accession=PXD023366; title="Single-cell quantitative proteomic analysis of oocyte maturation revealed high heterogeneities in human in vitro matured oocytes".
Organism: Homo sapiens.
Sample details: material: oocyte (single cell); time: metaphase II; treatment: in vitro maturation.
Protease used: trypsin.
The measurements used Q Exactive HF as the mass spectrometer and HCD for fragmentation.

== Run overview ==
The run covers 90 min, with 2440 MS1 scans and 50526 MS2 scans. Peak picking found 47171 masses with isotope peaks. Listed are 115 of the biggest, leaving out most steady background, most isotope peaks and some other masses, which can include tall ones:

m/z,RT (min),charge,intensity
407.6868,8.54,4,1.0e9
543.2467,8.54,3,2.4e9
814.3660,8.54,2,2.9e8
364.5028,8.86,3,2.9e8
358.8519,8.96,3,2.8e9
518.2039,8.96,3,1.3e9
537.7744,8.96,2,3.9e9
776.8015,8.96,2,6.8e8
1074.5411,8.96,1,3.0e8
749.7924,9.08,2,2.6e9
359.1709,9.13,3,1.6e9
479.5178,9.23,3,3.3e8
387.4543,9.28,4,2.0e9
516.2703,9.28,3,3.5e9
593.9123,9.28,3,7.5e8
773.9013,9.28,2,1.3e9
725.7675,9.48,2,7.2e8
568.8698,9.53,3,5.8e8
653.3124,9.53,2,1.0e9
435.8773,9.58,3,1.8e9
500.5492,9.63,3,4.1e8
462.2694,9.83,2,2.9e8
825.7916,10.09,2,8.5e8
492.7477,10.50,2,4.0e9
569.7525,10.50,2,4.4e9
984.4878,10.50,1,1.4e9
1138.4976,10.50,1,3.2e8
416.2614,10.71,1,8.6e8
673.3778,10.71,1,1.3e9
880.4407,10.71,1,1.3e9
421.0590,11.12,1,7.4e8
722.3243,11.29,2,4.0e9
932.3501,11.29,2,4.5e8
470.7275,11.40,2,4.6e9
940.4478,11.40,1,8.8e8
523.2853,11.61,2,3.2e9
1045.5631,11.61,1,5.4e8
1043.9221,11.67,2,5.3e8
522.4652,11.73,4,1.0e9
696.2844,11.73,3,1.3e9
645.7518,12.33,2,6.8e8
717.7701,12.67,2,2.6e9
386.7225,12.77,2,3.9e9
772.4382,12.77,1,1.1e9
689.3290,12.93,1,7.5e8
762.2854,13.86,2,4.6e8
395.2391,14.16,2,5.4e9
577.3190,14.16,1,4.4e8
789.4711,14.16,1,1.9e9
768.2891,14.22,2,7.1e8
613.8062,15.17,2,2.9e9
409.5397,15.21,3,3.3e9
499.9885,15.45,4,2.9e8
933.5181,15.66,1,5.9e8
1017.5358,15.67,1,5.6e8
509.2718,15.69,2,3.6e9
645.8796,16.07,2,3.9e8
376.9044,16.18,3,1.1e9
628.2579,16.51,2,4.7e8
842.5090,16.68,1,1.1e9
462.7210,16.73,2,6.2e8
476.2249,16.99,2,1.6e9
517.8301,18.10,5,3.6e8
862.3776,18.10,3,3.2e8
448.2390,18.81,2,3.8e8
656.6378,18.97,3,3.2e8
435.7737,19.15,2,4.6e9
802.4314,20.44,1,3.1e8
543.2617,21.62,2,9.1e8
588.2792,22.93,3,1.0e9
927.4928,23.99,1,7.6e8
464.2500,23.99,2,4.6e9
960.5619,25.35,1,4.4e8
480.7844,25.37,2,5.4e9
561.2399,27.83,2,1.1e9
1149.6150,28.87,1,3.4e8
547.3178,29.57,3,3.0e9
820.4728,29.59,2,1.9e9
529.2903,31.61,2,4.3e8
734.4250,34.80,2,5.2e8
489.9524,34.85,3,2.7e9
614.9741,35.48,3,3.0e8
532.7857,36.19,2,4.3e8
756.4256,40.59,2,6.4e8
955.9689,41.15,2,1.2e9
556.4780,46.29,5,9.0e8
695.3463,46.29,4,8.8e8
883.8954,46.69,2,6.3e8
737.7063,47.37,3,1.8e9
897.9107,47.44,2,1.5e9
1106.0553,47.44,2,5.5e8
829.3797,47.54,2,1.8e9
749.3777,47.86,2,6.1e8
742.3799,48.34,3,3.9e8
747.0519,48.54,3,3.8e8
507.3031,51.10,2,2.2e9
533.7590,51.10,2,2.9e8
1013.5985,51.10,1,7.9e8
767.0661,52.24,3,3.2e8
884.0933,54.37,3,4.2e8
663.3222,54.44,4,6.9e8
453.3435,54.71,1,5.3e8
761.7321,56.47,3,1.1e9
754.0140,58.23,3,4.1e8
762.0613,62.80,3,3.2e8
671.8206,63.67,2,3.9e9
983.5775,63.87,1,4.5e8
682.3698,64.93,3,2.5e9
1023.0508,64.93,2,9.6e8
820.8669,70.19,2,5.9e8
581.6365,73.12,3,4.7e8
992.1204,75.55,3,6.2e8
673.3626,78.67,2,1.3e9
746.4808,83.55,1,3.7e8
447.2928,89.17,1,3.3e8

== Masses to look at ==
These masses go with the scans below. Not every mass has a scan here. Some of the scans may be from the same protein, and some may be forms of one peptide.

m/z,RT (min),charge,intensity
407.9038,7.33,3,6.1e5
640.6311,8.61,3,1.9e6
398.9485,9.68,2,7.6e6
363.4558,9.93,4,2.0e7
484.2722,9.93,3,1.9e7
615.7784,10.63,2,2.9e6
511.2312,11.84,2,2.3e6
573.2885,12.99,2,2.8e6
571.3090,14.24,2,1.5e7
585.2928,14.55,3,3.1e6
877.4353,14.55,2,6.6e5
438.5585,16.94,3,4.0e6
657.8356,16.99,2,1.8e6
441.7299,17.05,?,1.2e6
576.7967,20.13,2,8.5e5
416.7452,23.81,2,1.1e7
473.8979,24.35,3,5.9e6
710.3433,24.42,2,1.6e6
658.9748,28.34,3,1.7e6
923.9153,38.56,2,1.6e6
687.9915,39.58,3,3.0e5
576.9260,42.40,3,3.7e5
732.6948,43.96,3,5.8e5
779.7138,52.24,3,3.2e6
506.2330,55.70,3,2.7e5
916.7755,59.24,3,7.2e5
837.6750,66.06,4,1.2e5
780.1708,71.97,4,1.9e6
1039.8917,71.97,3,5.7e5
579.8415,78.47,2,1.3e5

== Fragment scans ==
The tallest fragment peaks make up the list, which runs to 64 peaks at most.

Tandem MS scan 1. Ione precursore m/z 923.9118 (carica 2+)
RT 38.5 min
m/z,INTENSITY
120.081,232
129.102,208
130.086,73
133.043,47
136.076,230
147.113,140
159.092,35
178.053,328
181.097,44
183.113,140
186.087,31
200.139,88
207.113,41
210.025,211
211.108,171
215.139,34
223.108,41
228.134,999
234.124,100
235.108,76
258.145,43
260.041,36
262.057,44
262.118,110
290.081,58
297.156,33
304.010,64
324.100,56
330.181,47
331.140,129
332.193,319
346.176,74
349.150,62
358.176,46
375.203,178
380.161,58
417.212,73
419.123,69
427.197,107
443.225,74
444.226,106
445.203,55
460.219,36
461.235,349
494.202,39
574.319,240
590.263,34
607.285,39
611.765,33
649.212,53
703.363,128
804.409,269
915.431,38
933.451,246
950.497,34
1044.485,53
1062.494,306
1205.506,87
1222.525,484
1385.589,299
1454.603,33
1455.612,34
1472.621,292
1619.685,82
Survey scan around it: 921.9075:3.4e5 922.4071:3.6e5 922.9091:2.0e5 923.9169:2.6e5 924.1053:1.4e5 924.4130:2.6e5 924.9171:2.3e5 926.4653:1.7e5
Best hit: LNFSYC(cam)EETEIEGQK (confident, 99%)
Source protein: Wee1-like protein kinase 2 (WEE2, P0C1S8)
Annotation: 147.113 [y1 +K], 332.193 [y3 +GQ], 461.235 [y4 +E], 574.319 [y5 +I], 703.363 [y6 +E], 804.409 [y7 +T], 933.451 [y8 +E], 1062.494 [y9 +E], 1222.525 [y10 +C(cam)], 611.765 [y10^2], 1385.589 [y11 +Y], 1472.621 [y12 +S], 1619.685 [y13 +F], 228.134 [b2 +LN], 375.203 [b3 +F], 129.102 [y1-H2O], 130.086 [y1-NH3], 258.145 [y2-NH3], 443.225 [y4-H2O], 1044.485 [y9-H2O], 1205.506 [y10-NH3], 1454.603 [y12-H2O], 211.108 [b2-NH3], 358.176 [b3-NH3], 444.226 [b4-H2O], 607.285 [b5-H2O], 200.139 [a2], 186.087 [internal GQ], 207.113 [internal FS-CO], 234.124 [internal NF-CO], 235.108 [internal FS], 262.118 [internal NF], 290.081 [internal C(cam)E], 324.100 [internal YC(cam)], 331.140 [internal NFS-H2O], 349.150 [internal NFS], 419.123 [internal C(cam)EE], 120.081 [F immonium], 133.043 [C(cam) immonium], 136.076 [Y immonium], 1455.612 [y12-H2O isotope]

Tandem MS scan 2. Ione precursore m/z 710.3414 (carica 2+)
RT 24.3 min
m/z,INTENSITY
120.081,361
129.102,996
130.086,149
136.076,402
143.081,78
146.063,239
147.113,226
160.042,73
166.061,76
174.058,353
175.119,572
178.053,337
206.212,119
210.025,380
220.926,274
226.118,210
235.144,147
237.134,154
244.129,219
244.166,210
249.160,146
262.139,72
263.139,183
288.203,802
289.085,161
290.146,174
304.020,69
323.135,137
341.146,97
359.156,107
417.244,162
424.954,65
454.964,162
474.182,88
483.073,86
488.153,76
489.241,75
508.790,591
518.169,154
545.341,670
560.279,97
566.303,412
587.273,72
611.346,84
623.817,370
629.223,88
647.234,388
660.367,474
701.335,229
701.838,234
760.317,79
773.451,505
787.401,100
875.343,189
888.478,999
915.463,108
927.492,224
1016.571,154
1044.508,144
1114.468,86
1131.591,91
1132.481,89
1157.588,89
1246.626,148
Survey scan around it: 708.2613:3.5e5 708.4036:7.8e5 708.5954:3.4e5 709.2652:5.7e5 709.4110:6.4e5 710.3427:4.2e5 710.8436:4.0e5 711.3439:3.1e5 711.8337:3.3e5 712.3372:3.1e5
Best hit: (ac)-MDDKDIDKELR (confident, 99%)
Source protein: Wee1-like protein kinase 2 (WEE2, P0C1S8)
Annotation: 175.119 [y1 +R], 288.203 [y2 +L], 417.244 [y3 +E], 545.341 [y4 +K], 660.367 [y5 +D], 773.451 [y6 +I], 888.478 [y7 +D], 1016.571 [y8 +K], 508.790 [y8^2], 1131.591 [y9 +D], 566.303 [y9^2], 1246.626 [y10 +D], 623.817 [y10^2], 174.058 [b1 +(ac)-M], 289.085 [b2 +D], 647.234 [b5 +DKD], 760.317 [b6 +I], 875.343 [b7 +D], 1132.481 [b9 +KE], 629.223 [b5-H2O], 1114.468 [b9-H2O], 146.063 [a1], 701.335 [precursor-H2O^2], 244.129 [internal DK], 359.156 [internal DDK], 474.182 [internal DDKD], 701.838 [precursor-H2O^2 isotope]

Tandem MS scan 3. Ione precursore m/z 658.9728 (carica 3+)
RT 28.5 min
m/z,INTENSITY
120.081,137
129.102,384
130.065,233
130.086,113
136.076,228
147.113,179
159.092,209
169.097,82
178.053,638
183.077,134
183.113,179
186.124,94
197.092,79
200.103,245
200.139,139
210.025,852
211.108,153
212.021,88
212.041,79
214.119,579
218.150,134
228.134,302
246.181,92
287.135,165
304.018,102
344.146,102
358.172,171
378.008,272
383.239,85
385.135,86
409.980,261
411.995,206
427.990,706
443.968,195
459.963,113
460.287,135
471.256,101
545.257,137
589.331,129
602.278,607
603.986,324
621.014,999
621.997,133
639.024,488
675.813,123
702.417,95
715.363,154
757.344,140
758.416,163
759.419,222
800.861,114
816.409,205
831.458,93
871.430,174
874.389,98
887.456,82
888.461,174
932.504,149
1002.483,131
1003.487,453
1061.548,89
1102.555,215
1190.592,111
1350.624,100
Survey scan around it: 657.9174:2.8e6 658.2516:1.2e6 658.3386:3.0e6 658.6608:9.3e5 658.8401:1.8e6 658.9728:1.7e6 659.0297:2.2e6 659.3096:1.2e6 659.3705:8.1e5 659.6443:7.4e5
Against scan 1, this peptide measures about 128.09 Da heavier. Recurring here: that scan's b2 and y1. Shifted by that mass: scan 1's y3 to 460.287 (y4 here), y4 to 589.331 (y5 here), y5 to 702.417 (y6 here), y6 to 831.458 (y7 here), y7 to 932.504 (y8 here).
Best hit: LNFSYC(cam)EETEIEGQKK (fairly confident, 90%)
Source protein: Wee1-like protein kinase 2 (WEE2, P0C1S8)
Annotation: 147.113 [y1 +K], 460.287 [y4 +GQK], 589.331 [y5 +E], 702.417 [y6 +I], 831.458 [y7 +E], 932.504 [y8 +T], 1061.548 [y9 +E], 1190.592 [y10 +E], 1350.624 [y11 +C(cam)], 675.813 [y11^2], 757.344 [y12^2 +Y], 800.861 [y13^2 +S], 874.389 [y14^2 +F], 228.134 [b2 +LN], 129.102 [y1-H2O], 130.086 [y1-NH3], 211.108 [b2-NH3], 200.139 [a2], 120.081 [F immonium], 136.076 [Y immonium]

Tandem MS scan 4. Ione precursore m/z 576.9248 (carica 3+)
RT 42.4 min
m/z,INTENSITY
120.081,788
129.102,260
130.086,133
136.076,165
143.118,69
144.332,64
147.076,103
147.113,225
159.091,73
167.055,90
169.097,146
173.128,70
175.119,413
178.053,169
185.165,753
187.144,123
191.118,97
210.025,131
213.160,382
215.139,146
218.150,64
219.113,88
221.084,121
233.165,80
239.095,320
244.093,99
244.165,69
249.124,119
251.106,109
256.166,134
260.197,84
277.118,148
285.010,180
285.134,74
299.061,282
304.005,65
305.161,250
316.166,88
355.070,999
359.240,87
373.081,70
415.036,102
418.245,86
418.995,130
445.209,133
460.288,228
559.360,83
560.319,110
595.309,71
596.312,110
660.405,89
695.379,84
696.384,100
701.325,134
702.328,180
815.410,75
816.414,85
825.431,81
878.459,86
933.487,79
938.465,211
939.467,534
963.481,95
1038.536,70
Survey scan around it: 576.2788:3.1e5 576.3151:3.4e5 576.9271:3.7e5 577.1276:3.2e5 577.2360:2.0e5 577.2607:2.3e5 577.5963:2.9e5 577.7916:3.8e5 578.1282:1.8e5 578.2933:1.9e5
Best hit: FSHEEIAMATVTALR, carrying an iron(III) ion in place of three protons (+52.911 Da) at an undetermined site (tentative, 40%)
Source protein: Fructose-bisphosphate aldolase A (ALDOA, P04075), if the peptide is right
Annotation: 175.119 [y1 +R], 359.240 [y3 +AL], 460.288 [y4 +T], 559.360 [y5 +V], 660.405 [y6 +T], 251.106 [b4^2], 120.081 [F immonium]

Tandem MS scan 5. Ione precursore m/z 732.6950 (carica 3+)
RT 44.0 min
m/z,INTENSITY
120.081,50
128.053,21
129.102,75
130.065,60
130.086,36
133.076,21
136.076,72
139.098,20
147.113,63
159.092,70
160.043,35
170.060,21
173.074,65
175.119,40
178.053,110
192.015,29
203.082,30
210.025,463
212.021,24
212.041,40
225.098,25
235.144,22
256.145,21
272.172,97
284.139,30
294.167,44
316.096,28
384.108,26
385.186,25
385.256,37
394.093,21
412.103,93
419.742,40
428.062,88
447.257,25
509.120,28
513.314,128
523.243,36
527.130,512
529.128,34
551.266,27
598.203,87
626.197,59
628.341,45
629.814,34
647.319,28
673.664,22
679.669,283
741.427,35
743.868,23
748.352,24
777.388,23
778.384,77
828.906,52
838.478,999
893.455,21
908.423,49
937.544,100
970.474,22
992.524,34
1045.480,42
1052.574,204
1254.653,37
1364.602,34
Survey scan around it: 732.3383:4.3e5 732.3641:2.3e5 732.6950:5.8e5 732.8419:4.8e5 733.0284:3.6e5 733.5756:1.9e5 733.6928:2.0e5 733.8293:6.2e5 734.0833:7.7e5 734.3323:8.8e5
Best hit: GTPPWTPLSNVHELDTSSEK picked at isotope +1 (fairly confident, 90%)
Source protein: Wee1-like protein kinase 2 (WEE2, P0C1S8)
Annotation: 147.113 [y1 +K], 551.266 [y5], 908.423 [y8 +ELD], 1045.480 [y9 +H], 523.243 [y9^2], 778.384 [y14^2], 828.906 [y15^2 +T], 970.474 [y17^2 +PW], 647.319 [y17^3], 679.669 [y18^3 +P], 129.102 [y1-H2O], 130.086 [y1-NH3], 159.092 [W immonium]

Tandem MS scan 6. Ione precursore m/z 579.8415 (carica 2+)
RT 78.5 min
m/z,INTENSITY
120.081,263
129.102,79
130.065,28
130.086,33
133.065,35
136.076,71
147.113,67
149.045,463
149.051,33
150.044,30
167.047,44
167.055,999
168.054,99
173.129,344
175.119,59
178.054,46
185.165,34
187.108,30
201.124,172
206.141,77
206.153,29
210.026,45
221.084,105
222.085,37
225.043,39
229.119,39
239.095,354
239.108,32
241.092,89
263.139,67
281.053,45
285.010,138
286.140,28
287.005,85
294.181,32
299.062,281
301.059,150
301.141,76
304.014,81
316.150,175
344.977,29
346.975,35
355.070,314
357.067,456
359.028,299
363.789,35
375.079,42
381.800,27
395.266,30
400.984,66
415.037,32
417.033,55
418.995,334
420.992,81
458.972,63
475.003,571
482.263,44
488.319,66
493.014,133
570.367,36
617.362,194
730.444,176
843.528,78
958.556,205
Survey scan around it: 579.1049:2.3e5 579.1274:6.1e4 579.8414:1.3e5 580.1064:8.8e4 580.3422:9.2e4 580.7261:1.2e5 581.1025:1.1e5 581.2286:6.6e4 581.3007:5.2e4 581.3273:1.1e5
Best hit: SLDLIESLLR (confident, 99%)
Source protein: CCR4-NOT transcription complex subunit 1 (CNOT1, A5YKK6)
Annotation: 175.119 [y1 +R], 488.319 [y4 +SLL], 617.362 [y5 +E], 730.444 [y6 +I], 843.528 [y7 +L], 958.556 [y8 +D], 201.124 [b2 +SL], 316.150 [b3 +D], 173.129 [a2]

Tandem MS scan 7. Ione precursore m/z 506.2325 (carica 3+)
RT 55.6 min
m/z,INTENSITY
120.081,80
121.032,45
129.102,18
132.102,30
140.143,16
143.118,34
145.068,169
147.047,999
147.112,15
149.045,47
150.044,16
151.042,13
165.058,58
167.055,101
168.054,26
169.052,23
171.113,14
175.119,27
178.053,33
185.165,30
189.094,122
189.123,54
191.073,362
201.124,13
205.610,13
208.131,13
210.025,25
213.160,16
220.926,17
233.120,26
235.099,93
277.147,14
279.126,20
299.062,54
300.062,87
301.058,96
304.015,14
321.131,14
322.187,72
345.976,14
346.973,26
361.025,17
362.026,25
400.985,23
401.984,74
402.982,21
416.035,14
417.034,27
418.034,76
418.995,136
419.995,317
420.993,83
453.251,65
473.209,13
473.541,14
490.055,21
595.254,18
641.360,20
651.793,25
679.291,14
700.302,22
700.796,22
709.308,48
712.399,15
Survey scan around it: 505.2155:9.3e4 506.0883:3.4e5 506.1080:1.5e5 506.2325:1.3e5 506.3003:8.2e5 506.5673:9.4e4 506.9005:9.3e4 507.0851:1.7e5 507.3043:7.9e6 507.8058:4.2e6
Best hit: VDIIENQVMDFR plus a calcium ion in place of two protons (+37.947 Da), site not determined (doubtful, 30%)
Source protein: Glutathione S-transferase Mu 3 (GSTM3, P21266), if the peptide is right
Annotation: 175.119 [y1 +R], 322.187 [y2 +F], 595.254 [y9^2], 651.793 [y10^2 +I], 709.308 [y11^2 +D], 473.209 [y11^3], 700.302 [y11-H2O^2], 700.796 [y11-NH3^2], 120.081 [F immonium], 473.541 [y11^3 isotope]

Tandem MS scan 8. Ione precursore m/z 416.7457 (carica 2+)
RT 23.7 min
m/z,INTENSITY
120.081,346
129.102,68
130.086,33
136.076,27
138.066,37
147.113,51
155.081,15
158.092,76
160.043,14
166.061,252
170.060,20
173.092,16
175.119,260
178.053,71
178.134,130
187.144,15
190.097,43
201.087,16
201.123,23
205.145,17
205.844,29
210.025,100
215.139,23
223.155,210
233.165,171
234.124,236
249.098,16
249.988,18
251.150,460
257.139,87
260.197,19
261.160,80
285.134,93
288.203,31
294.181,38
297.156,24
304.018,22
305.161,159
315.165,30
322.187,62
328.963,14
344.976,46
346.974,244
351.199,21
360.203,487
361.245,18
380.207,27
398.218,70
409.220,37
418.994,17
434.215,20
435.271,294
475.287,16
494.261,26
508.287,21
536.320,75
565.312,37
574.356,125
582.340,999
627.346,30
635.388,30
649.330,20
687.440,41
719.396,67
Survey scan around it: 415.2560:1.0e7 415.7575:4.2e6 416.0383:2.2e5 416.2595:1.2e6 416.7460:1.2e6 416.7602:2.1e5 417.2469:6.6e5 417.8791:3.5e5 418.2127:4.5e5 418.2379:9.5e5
Best hit: IHAIHNK (leaning, 75%)
Annotation: 147.113 [y1 +K], 261.160 [y2 +N], 398.218 [y3 +H], 582.340 [y5 +AI], 719.396 [y6 +H], 360.203 [y6^2], 251.150 [b2 +IH], 322.187 [b3 +A], 435.271 [b4 +I], 129.102 [y1-H2O], 130.086 [y1-NH3], 380.207 [y3-H2O], 565.312 [y5-NH3], 223.155 [a2]

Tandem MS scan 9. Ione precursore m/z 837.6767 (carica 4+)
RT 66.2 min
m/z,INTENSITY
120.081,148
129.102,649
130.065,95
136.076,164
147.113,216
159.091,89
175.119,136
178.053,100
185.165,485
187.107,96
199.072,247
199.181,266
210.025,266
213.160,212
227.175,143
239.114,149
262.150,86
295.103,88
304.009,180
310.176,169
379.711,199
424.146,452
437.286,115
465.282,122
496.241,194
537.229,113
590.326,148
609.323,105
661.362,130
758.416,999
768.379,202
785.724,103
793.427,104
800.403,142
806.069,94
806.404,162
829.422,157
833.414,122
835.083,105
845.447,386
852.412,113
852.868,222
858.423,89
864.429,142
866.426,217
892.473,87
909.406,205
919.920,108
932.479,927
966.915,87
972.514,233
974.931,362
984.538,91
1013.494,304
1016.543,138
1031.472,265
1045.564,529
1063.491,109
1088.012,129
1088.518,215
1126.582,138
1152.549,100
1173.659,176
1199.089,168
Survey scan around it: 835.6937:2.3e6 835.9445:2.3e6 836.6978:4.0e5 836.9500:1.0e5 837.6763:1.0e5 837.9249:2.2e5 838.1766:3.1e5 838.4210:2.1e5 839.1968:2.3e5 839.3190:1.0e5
Best hit: IITHPNFNGNTLDNDIMLIKLSSPATLNSR with a potassium ion in place of a proton (+37.956 Da); the site is not settled (fairly confident, 90%)
Source protein: Trypsin (P00761, Sus scrofa), a common contaminant
Annotation: 175.119 [y1 +R], 262.150 [y2 +S], 590.326 [y5 +TLN], 661.362 [y6 +A], 758.416 [y7 +P], 379.711 [y7^2], 845.447 [y8 +S], 932.479 [y9 +S], 1045.564 [y10 +L], 1173.659 [y11 +K], 1013.494 [y18^2], 227.175 [b2 +II], 465.282 [b4 +TH], 852.868 [b15^2], 909.406 [b16^2 +I], 974.931 [b17^2 +M], 1031.472 [b18^2 +L], 1088.012 [b19^2 +I], 768.379 [b20^3 +K], 806.069 [b21^3 +L], 835.083 [b22^3 +S], 199.181 [a2], 437.286 [a4], 833.414 [precursor-NH3^4], 239.114 [internal TH], 120.081 [F immonium], 806.404 [b21^3 isotope], 1088.518 [b19^2 isotope]

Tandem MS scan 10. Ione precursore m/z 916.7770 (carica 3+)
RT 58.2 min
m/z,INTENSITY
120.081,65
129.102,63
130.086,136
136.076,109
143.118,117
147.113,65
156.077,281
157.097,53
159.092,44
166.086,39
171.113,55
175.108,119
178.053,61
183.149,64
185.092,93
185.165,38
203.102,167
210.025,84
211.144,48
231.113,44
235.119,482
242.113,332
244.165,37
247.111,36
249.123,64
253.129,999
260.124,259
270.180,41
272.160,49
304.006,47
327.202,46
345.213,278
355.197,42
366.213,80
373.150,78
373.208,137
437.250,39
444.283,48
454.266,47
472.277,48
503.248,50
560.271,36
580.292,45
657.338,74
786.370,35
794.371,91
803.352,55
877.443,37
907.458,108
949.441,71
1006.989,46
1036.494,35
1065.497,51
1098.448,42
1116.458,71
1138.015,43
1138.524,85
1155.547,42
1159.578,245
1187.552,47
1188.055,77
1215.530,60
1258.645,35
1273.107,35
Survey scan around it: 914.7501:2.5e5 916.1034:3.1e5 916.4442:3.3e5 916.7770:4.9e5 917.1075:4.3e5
Best hit: EC(cam)DGTPIKEDTLIDKLNENSTPEK picked at isotope +2 (doubtful, 35%)
Source protein: Sodium channel protein type 2 subunit alpha (SCN2A, Q99250), if the peptide is right
Annotation: 147.113 [y1 +K], 373.208 [y3 +PE], 1159.578 [y10], 580.292 [y10^2], 794.371 [b14^2], 1036.494 [b18^2], 1187.552 [b21^2 +NST], 129.102 [y1-H2O], 130.086 [y1-NH3], 355.197 [y3-H2O], 786.370 [y7-H2O], 1188.055 [b21^2 isotope]

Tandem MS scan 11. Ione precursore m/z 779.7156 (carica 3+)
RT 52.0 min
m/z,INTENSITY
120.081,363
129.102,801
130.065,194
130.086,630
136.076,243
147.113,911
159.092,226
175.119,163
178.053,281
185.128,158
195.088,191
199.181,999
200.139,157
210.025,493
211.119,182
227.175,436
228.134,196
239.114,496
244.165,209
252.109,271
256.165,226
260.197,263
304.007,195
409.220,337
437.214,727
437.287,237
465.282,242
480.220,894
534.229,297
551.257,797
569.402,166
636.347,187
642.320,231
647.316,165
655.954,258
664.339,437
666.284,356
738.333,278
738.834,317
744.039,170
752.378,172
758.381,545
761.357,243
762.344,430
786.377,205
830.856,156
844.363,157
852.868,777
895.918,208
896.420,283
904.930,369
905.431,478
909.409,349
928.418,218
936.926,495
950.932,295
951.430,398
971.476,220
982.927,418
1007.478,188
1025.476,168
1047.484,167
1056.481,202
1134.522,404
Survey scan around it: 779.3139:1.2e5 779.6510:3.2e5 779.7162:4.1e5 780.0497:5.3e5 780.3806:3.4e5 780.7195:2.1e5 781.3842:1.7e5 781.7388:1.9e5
Best hit: IITHPNFNGNTLDNDIM(ox)LIK and a potassium ion in place of a proton (+37.956 Da), position not fixed by the fragments (tentative, 40%)
Source protein: Trypsin (P00761, Sus scrofa), a common contaminant, if the peptide is right
Annotation: 147.113 [y1 +K], 260.197 [y2 +I], 786.377 [y6], 936.926 [y16^2], 227.175 [b2 +II], 465.282 [b4 +TH], 852.868 [b15^2], 909.409 [b16^2 +I], 982.927 [b17^2 +M(ox)], 129.102 [y1-H2O], 130.086 [y1-NH3], 569.402 [y5-CH4SO], 904.930 [y16-CH4SO^2], 928.418 [y16-NH3^2], 1047.484 [y18-NH3^2], 844.363 [b15-NH3^2], 199.181 [a2], 437.287 [a4], 758.381 [precursor-CH4SO^3], 120.081 [F immonium], 905.431 [y16-CH4SO^2 isotope]

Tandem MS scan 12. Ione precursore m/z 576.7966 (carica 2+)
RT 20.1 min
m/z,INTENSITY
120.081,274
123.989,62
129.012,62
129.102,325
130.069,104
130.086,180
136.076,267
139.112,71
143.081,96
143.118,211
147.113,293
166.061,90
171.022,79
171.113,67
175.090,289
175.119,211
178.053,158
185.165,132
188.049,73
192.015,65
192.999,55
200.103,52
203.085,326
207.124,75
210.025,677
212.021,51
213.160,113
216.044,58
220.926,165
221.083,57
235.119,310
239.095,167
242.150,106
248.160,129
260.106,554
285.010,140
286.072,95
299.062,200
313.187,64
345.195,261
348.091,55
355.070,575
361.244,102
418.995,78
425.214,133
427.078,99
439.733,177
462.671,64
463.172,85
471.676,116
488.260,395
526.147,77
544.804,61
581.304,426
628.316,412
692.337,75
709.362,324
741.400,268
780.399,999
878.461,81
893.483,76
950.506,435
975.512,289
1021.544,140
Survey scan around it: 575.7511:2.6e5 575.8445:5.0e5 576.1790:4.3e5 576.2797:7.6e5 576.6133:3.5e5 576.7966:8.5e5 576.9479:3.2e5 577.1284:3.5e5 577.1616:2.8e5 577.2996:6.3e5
Best hit: MAGIAQGVYSR (confident, 99%)
Source protein: Acyl-CoA dehydrogenase family member 11 (ACAD11, Q709F0)
Annotation: 175.119 [y1 +R], 425.214 [y3 +YS], 581.304 [y5 +GV], 709.362 [y6 +Q], 780.399 [y7 +A], 893.483 [y8 +I], 950.506 [y9 +G], 1021.544 [y10 +A], 203.085 [b2 +MA], 260.106 [b3 +G], 692.337 [y6-NH3], 175.090 [a2], 242.150 [internal AGI], 313.187 [internal IAQ], 136.076 [Y immonium]

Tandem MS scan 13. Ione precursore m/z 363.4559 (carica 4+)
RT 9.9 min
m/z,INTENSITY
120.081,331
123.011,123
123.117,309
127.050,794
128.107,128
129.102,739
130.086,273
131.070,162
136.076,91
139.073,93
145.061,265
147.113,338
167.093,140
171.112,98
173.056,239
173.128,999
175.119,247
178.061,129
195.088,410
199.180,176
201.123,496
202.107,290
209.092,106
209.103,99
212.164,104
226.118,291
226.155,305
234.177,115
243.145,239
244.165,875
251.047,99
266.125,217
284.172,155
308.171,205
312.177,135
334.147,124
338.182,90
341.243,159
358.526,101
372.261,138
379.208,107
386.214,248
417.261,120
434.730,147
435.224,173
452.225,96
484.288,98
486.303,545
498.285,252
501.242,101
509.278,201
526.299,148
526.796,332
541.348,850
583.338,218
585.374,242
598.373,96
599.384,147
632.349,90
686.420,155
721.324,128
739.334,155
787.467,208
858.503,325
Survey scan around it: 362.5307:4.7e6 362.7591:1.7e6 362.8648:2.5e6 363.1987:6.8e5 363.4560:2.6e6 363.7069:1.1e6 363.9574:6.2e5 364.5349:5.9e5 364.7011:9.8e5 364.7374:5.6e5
Best hit: IGDLGHATSINKPK (confident, 99%)
Source protein: Wee1-like protein kinase 2 (WEE2, P0C1S8)
Annotation: 147.113 [y1 +K], 244.165 [y2 +P], 372.261 [y3 +K], 486.303 [y4 +N], 599.384 [y5 +I], 686.420 [y6 +S], 787.467 [y7 +T], 858.503 [y8 +A], 498.285 [y9^2 +H], 526.796 [y10^2 +G], 583.338 [y11^2 +L], 171.112 [b2 +IG], 129.102 [y1-H2O], 130.086 [y1-NH3], 226.155 [y2-H2O], 266.125 [internal GHA], 308.171 [internal LGH], 379.208 [internal LGHA]

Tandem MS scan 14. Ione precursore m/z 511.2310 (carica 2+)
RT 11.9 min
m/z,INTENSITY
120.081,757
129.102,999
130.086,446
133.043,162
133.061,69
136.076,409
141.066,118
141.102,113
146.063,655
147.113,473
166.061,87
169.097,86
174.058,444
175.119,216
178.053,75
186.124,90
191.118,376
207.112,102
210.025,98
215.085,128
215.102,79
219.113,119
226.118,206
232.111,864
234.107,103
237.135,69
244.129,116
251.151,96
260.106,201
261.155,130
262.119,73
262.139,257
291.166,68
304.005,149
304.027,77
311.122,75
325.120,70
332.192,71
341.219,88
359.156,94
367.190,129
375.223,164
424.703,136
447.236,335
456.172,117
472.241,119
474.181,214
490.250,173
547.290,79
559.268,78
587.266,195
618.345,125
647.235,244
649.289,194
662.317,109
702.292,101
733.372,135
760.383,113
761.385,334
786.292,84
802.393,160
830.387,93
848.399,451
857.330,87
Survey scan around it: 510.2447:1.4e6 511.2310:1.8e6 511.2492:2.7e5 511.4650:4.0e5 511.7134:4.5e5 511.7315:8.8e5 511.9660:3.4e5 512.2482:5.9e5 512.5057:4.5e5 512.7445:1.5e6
Compared with scan 2, this peptide measures about 398.22 Da lighter. The peaks in common include that scan's b1 and b5. Shifted by that mass: that scan's y5 to 262.139 (y2 here), y6 to 375.223 (y3 here), y7 to 490.250 (y4 here), y8 to 618.345 (y5 here), y9 to 733.372 (y6 here).
Best hit: (ac)-MDDKDIDK (confident, 99%)
Source protein: Wee1-like protein kinase 2 (WEE2, P0C1S8)
Annotation: 147.113 [y1 +K], 262.139 [y2 +D], 375.223 [y3 +I], 490.250 [y4 +D], 618.345 [y5 +K], 733.372 [y6 +D], 367.190 [y6^2], 848.399 [y7 +D], 424.703 [y7^2], 174.058 [b1 +(ac)-M], 647.235 [b5], 129.102 [y1-H2O], 130.086 [y1-NH3], 244.129 [y2-H2O], 472.241 [y4-H2O], 830.387 [y7-H2O], 857.330 [b7-H2O], 146.063 [a1], 359.156 [internal DDK], 474.181 [internal DDKD]

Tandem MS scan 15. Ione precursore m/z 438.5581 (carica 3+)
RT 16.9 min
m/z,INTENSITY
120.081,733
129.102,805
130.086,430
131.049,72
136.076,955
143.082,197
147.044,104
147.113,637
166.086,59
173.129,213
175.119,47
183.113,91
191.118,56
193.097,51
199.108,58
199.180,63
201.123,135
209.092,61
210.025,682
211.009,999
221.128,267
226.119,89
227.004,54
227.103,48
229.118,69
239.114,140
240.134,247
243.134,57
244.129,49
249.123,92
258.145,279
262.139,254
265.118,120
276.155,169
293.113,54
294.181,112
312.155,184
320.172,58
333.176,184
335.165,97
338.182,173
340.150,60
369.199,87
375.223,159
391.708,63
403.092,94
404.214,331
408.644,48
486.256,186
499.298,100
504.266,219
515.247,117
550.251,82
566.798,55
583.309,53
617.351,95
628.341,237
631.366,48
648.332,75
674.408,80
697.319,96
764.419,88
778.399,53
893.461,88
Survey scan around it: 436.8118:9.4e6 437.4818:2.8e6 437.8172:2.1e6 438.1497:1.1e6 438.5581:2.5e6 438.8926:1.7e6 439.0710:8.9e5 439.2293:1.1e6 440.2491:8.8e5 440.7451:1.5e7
Best hit: YEKEFLEVEK (confident, 99%)
Source protein: Wee1-like protein kinase 2 (WEE2, P0C1S8)
Annotation: 147.113 [y1 +K], 276.155 [y2 +E], 375.223 [y3 +V], 504.266 [y4 +E], 617.351 [y5 +L], 764.419 [y6 +F], 893.461 [y7 +E], 293.113 [b2 +YE], 550.251 [b4 +KE], 697.319 [b5 +F], 129.102 [y1-H2O], 130.086 [y1-NH3], 258.145 [y2-H2O], 486.256 [y4-H2O], 566.798 [y9-H2O^2], 265.118 [a2], 120.081 [F immonium], 136.076 [Y immonium]

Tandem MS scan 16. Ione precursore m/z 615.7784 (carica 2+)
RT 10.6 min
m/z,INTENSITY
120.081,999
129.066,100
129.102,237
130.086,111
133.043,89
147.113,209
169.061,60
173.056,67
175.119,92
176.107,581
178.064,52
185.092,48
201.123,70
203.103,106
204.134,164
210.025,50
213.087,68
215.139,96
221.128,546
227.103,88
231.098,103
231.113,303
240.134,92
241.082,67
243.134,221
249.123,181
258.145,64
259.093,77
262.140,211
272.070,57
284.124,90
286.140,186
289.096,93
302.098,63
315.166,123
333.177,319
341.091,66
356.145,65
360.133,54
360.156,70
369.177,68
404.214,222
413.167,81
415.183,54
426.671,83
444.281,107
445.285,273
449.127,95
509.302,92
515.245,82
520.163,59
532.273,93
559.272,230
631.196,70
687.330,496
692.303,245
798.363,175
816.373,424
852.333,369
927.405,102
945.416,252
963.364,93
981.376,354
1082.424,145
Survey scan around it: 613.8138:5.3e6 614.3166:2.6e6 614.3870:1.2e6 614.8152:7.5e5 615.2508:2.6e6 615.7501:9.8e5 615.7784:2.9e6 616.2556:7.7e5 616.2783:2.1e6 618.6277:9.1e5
Best hit: GDLEEAGPEEGK (confident, 99%)
Source protein: Wee1-like protein kinase 2 (WEE2, P0C1S8)
Annotation: 147.113 [y1 +K], 204.134 [y2 +G], 333.177 [y3 +E], 559.272 [y5 +PE], 687.330 [y7 +AG], 816.373 [y8 +E], 945.416 [y9 +E], 173.056 [b2 +GD], 286.140 [b3 +L], 415.183 [b4 +E], 129.102 [y1-H2O], 130.086 [y1-NH3], 315.166 [y3-H2O], 798.363 [y8-H2O], 927.405 [y9-H2O], 258.145 [a3], 284.124 [internal GPE], 356.145 [internal PEE], 413.167 [internal GPEE]

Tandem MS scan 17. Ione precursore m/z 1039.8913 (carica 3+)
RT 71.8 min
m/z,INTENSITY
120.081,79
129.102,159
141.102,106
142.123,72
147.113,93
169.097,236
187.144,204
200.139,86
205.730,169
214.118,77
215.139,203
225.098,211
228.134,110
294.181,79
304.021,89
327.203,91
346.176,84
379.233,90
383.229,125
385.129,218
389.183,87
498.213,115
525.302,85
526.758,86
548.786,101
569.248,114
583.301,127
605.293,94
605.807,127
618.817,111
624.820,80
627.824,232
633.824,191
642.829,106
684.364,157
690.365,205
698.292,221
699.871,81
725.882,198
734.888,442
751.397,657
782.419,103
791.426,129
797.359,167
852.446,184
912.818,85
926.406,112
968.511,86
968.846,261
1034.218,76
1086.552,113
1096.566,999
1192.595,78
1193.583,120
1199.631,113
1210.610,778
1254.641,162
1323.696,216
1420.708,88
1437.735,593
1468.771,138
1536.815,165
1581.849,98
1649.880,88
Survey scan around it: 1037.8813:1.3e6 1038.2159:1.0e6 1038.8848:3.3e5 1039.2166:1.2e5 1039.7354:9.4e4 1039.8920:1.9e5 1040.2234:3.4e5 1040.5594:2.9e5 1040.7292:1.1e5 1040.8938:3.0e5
Best hit: LTPAPLKDEMTSLALVNINPFTPESYKK (fairly confident, 90%)
Source protein: Wee1-like protein kinase 2 (WEE2, P0C1S8)
Annotation: 147.113 [y1 +K], 525.302 [y4 +SYK], 751.397 [y6 +PE], 852.446 [y7 +T], 1210.610 [y10 +NPF], 605.807 [y10^2], 1323.696 [y11 +I], 1437.735 [y12 +N], 1536.815 [y13 +V], 1649.880 [y14 +L], 968.511 [y26^3], 215.139 [b2 +LT], 383.229 [b4 +PA], 1096.566 [b10], 548.786 [b10^2], 642.829 [b12^2 +TS], 1468.771 [b14 +LA], 734.888 [b14^2], 1581.849 [b15 +L], 791.426 [b15^2], 129.102 [y1-H2O], 1192.595 [y10-H2O], 1193.583 [y10-NH3], 1420.708 [y12-NH3], 1254.641 [y22-NH3^2], 294.181 [b3-H2O], 633.824 [b12-H2O^2], 690.365 [b13-H2O^2], 725.882 [b14-H2O^2], 782.419 [b15-H2O^2], 187.144 [a2], 1034.218 [precursor-NH3^3], 141.102 [internal PA-CO], 169.097 [internal PA], 200.139 [internal NI-CO], 214.118 [internal VN], 228.134 [internal NI], 327.203 [internal LVN], 346.176 [internal PFT], 379.233 [internal PAPL], 605.293 [internal PESYK], 120.081 [F immonium], 968.846 [y26^3 isotope]

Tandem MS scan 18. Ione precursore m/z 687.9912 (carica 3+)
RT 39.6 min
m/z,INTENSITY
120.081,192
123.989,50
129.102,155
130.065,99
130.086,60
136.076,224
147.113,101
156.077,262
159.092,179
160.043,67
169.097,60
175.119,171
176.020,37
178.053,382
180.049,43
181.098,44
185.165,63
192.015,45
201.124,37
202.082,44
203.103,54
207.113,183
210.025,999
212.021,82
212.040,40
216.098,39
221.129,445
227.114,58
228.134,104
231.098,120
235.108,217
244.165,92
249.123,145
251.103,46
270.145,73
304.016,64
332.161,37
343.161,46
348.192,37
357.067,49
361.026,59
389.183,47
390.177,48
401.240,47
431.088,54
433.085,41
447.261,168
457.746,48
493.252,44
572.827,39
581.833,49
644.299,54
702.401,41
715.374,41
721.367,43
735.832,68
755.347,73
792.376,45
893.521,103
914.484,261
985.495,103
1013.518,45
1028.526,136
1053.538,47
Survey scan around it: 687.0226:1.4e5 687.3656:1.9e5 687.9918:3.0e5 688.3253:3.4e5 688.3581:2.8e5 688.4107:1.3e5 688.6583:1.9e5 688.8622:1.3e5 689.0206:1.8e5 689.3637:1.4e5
Best hit: TFTELSNENSALHEVYAH (fairly confident, 90%)
Source protein: Wee1-like protein kinase 2 (WEE2, P0C1S8)
Annotation: 156.077 [y1 +H], 227.114 [y2 +A], 390.177 [y3 +Y], 755.347 [y6 +HEV], 735.832 [y13^2], 792.376 [y14^2 +L], 249.123 [b2 +TF], 332.161 [b3-H2O], 221.129 [a2], 120.081 [F immonium], 136.076 [Y immonium]

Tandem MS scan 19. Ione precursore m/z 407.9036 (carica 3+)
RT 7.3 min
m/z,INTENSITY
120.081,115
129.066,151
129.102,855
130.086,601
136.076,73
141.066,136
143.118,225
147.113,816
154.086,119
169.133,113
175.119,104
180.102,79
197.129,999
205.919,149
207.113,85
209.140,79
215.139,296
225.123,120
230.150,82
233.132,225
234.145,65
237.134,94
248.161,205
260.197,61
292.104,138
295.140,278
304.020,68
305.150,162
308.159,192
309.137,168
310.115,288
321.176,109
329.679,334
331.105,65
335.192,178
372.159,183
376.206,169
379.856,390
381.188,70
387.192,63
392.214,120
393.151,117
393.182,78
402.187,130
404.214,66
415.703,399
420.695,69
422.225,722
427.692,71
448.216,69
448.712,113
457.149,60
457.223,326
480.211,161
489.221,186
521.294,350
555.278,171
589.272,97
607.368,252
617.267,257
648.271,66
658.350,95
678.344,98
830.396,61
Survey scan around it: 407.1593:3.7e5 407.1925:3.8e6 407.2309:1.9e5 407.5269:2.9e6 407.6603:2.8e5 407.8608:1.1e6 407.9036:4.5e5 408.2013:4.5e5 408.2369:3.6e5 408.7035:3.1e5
Best hit: AVLGHHPHVVR (doubtful, 25%)
Source protein: Wee1-like protein kinase 2 (WEE2, P0C1S8), if the peptide is right
Annotation: 175.119 [y1 +R], 607.368 [y5], 143.118 [a2]

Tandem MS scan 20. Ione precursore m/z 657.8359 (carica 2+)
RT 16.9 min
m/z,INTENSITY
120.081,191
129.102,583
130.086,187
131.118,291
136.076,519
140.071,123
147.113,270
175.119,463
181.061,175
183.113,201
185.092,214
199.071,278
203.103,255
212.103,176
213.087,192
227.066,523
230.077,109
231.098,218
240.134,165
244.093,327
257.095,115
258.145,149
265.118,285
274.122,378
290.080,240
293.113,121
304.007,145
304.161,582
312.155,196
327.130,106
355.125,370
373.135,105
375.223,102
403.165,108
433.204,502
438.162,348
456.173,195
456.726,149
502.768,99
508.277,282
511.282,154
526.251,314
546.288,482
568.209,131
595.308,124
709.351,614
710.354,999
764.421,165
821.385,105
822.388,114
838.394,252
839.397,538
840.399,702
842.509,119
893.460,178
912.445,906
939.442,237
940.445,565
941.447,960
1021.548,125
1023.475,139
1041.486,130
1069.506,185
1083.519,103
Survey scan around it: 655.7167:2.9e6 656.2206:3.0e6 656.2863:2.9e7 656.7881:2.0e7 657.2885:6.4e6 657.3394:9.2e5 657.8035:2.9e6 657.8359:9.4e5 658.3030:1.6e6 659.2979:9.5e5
Best hit: YEKEFLEVEK picked at isotope +1 (leaning, 80%)
Source protein: Wee1-like protein kinase 2 (WEE2, P0C1S8), if the peptide is right
Annotation: 147.113 [y1 +K], 375.223 [y3 +VE], 764.421 [y6 +FLE], 893.460 [y7 +E], 1021.548 [y8 +K], 511.282 [y8^2], 293.113 [b2 +YE], 939.442 [b7], 129.102 [y1-H2O], 130.086 [y1-NH3], 258.145 [y2-H2O], 502.768 [y8-NH3^2], 265.118 [a2], 120.081 [F immonium], 136.076 [Y immonium], 940.445 [b7 isotope]

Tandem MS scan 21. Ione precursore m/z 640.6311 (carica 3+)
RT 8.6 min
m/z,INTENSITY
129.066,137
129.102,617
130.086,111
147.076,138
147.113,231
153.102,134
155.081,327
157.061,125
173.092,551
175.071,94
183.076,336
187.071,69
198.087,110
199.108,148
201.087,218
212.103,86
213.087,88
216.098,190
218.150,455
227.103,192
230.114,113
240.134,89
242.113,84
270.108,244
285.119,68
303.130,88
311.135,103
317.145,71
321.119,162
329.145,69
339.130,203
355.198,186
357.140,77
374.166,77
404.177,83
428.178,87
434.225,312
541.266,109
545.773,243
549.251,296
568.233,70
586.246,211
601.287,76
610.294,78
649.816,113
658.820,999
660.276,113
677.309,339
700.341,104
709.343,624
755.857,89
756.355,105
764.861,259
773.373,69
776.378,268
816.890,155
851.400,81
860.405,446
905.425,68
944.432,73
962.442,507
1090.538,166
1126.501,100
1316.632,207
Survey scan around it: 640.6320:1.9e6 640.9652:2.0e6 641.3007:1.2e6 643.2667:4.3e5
Best hit: EASSQTPEKGEVQDSEAK (confident, 99%)
Source protein: Wee1-like protein kinase 2 (WEE2, P0C1S8)
Annotation: 147.113 [y1 +K], 218.150 [y2 +A], 434.225 [y4 +SE], 549.251 [y5 +D], 677.309 [y6 +Q], 776.378 [y7 +V], 905.425 [y8 +E], 962.442 [y9 +G], 1090.538 [y10 +K], 545.773 [y10^2], 610.294 [y11^2 +E], 1316.632 [y12 +P], 658.820 [y12^2], 709.343 [y13^2 +T], 773.373 [y14^2 +Q], 816.890 [y15^2 +S], 860.405 [y16^2 +S], 201.087 [b2 +EA], 129.102 [y1-H2O], 130.086 [y1-NH3], 944.432 [y9-H2O], 601.287 [y11-H2O^2], 649.816 [y12-H2O^2], 700.341 [y13-H2O^2], 764.861 [y14-NH3^2], 851.400 [y16-H2O^2], 183.076 [b2-H2O], 270.108 [b3-H2O], 357.140 [b4-H2O], 586.246 [b6-H2O], 1126.501 [b11-H2O], 173.092 [a2], 147.076 [internal SS-CO], 157.061 [internal SS-H2O], 175.071 [internal SS], 187.071 [internal GE], 198.087 [internal SQ-H2O], 199.108 [internal TP], 212.103 [internal QT-H2O], 216.098 [internal SQ], 227.103 [internal PE], 230.114 [internal QT], 285.119 [internal SSQ-H2O], 303.130 [internal SSQ], 317.145 [internal SQT], 355.198 [internal PEK], 374.166 [internal ASSQ], 404.177 [internal SSQT], 541.266 [internal PEKGE]

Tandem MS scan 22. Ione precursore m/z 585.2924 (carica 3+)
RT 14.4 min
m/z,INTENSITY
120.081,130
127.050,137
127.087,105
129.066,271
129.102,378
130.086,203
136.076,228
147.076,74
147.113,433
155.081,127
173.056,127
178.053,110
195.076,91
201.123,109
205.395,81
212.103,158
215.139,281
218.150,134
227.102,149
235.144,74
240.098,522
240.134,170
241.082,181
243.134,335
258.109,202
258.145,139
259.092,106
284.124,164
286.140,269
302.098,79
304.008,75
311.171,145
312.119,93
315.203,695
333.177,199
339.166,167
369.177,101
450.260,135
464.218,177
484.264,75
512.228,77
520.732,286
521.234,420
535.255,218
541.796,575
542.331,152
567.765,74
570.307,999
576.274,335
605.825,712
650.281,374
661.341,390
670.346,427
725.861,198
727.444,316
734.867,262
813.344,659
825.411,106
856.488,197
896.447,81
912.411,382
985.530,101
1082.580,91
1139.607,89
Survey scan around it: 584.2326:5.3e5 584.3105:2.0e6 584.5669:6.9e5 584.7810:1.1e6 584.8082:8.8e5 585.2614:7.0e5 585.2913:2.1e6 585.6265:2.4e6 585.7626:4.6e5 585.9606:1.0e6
Relative to scan 16, this peptide measures about 523.31 Da heavier. Recurring here: scan 16's b2, b3 and y1. Moved by the same mass: that scan's y2 to 727.444 (y8 here), y3 to 856.488 (y9 here), y5 to 1082.580 (y11 here).
Best hit: GDLEEAGPEEGKGGLPAK (confident, 99%)
Source protein: Wee1-like protein kinase 2 (WEE2, P0C1S8)
Annotation: 147.113 [y1 +K], 218.150 [y2 +A], 315.203 [y3 +P], 542.331 [y6 +GGL], 727.444 [y8 +GK], 856.488 [y9 +E], 985.530 [y10 +E], 1082.580 [y11 +P], 541.796 [y11^2], 1139.607 [y12 +G], 570.307 [y12^2], 605.825 [y13^2 +A], 670.346 [y14^2 +E], 734.867 [y15^2 +E], 173.056 [b2 +GD], 286.140 [b3 +L], 129.102 [y1-H2O], 130.086 [y1-NH3], 201.123 [y2-NH3], 484.264 [y10-H2O^2], 661.341 [y14-H2O^2], 725.861 [y15-H2O^2], 258.145 [a3], 127.087 [internal GP-CO], 129.066 [internal AG], 155.081 [internal GP], 215.139 [internal LE-CO], 227.102 [internal PE], 241.082 [internal EE-H2O], 243.134 [internal LE], 259.092 [internal EE], 284.124 [internal GPE]
Looks chimeric with: EQVYDAMGEK, 2+, precursor 585.26. Ions: 258.109 [b2], 333.177 [y3], 464.218 [y4], 535.255 [y5], 650.281 [y6], 813.344 [y7], 912.411 [y8]

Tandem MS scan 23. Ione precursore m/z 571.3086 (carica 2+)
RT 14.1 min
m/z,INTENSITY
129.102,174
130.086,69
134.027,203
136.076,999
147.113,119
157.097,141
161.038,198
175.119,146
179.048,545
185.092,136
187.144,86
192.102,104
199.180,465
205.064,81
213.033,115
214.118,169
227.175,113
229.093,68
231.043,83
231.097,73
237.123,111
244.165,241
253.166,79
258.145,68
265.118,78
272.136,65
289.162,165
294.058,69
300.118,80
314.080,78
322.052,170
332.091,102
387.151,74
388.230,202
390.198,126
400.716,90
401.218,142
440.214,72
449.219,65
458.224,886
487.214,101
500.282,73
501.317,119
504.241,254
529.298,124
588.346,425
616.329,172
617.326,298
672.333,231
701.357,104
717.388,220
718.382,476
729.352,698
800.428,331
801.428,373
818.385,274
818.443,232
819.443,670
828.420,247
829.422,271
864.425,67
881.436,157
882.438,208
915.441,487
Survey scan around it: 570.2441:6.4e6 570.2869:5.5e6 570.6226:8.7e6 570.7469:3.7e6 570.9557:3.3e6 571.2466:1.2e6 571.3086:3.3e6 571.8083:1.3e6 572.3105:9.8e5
Best hit: LLPSDSPSTPK (confident, 99%)
Source protein: Wee1-like protein kinase 2 (WEE2, P0C1S8)
Annotation: 147.113 [y1 +K], 244.165 [y2 +P], 529.298 [y5 +PST], 616.329 [y6 +S], 818.385 [y8 +SD], 915.441 [y9 +P], 458.224 [y9^2], 227.175 [b2 +LL], 129.102 [y1-H2O], 130.086 [y1-NH3], 449.219 [y9-H2O^2], 199.180 [a2], 300.118 [internal PSD], 387.151 [internal PSDS]
Looks chimeric with: LRTEGDGVYTLNNEK, 3+, precursor 570.29. Ions: 390.198 [y3], 500.282 [b4], 504.241 [y4], 617.326 [y5], 672.333 [b6], 729.352 [b7], 828.420 [b8], 881.436 [y7]

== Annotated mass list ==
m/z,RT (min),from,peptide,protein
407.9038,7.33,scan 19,AVLGHHPHVVR (only a guess),"WEE2, if the peptide is right"
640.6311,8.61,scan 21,EASSQTPEKGEVQDSEAK,WEE2
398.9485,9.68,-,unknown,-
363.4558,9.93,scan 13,IGDLGHATSINKPK,WEE2
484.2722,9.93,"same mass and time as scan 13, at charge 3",IGDLGHATSINKPK,WEE2
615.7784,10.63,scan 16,GDLEEAGPEEGK,WEE2
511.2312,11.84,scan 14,(ac)-MDDKDIDK,WEE2
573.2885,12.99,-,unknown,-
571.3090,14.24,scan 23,LLPSDSPSTPK,WEE2
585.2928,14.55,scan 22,GDLEEAGPEEGKGGLPAK,WEE2
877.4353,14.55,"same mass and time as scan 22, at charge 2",GDLEEAGPEEGKGGLPAK,WEE2
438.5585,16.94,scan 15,YEKEFLEVEK,WEE2
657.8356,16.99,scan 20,YEKEFLEVEK picked at isotope +1 (uncertain),"WEE2, if the peptide is right"
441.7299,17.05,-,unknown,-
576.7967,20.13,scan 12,MAGIAQGVYSR,ACAD11
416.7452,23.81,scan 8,IHAIHNK (uncertain),-
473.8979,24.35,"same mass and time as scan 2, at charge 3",(ac)-MDDKDIDKELR,WEE2
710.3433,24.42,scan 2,(ac)-MDDKDIDKELR,WEE2
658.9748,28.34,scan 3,LNFSYC(cam)EETEIEGQKK,WEE2
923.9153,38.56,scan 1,LNFSYC(cam)EETEIEGQK,WEE2
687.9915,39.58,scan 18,TFTELSNENSALHEVYAH,WEE2
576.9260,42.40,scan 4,FSHEEIAMATVTALR + an iron(III) ion in place of three protons (+52.911 Da) (site open) (only a guess),"ALDOA, if the peptide is right"
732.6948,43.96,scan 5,GTPPWTPLSNVHELDTSSEK picked at isotope +1,WEE2
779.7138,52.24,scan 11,"IITHPNFNGNTLDNDIM(ox)LIK, carrying a potassium ion in place of a proton (+37.956 Da) at an undetermined site (only a guess)","Trypsin (P00761) of Sus scrofa, a contaminant, if the peptide is right"
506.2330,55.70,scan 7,"VDIIENQVMDFR plus a calcium ion in place of two protons (+37.947 Da), site not determined (only a guess)","GSTM3, if the peptide is right"
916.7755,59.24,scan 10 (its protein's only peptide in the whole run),EC(cam)DGTPIKEDTLIDKLNENSTPEK picked at isotope +2 (only a guess),"SCN2A, if the peptide is right (rests on one peptide)"
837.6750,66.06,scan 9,"IITHPNFNGNTLDNDIMLIKLSSPATLNSR, carrying a potassium ion in place of a proton (+37.956 Da) at an undetermined site","Trypsin (P00761) of Sus scrofa, a contaminant"
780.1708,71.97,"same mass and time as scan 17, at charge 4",LTPAPLKDEMTSLALVNINPFTPESYKK,WEE2
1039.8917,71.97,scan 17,LTPAPLKDEMTSLALVNINPFTPESYKK,WEE2
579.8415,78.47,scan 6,SLDLIESLLR,CNOT1

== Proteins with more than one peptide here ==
- Scans 1, 2, 3, 5, 13, 14, 15, 16, 17, 18, 21, 22 and 23: 13 peptides of Wee1-like protein kinase 2 (WEE2, P0C1S8). These scans cover residues 1-11, 14-29, 35-72, 104-114, 138-165, 178-195, 208-217, 246-263 and 378-391 of its 567 residues. Scans 19 and 20 may belong here too.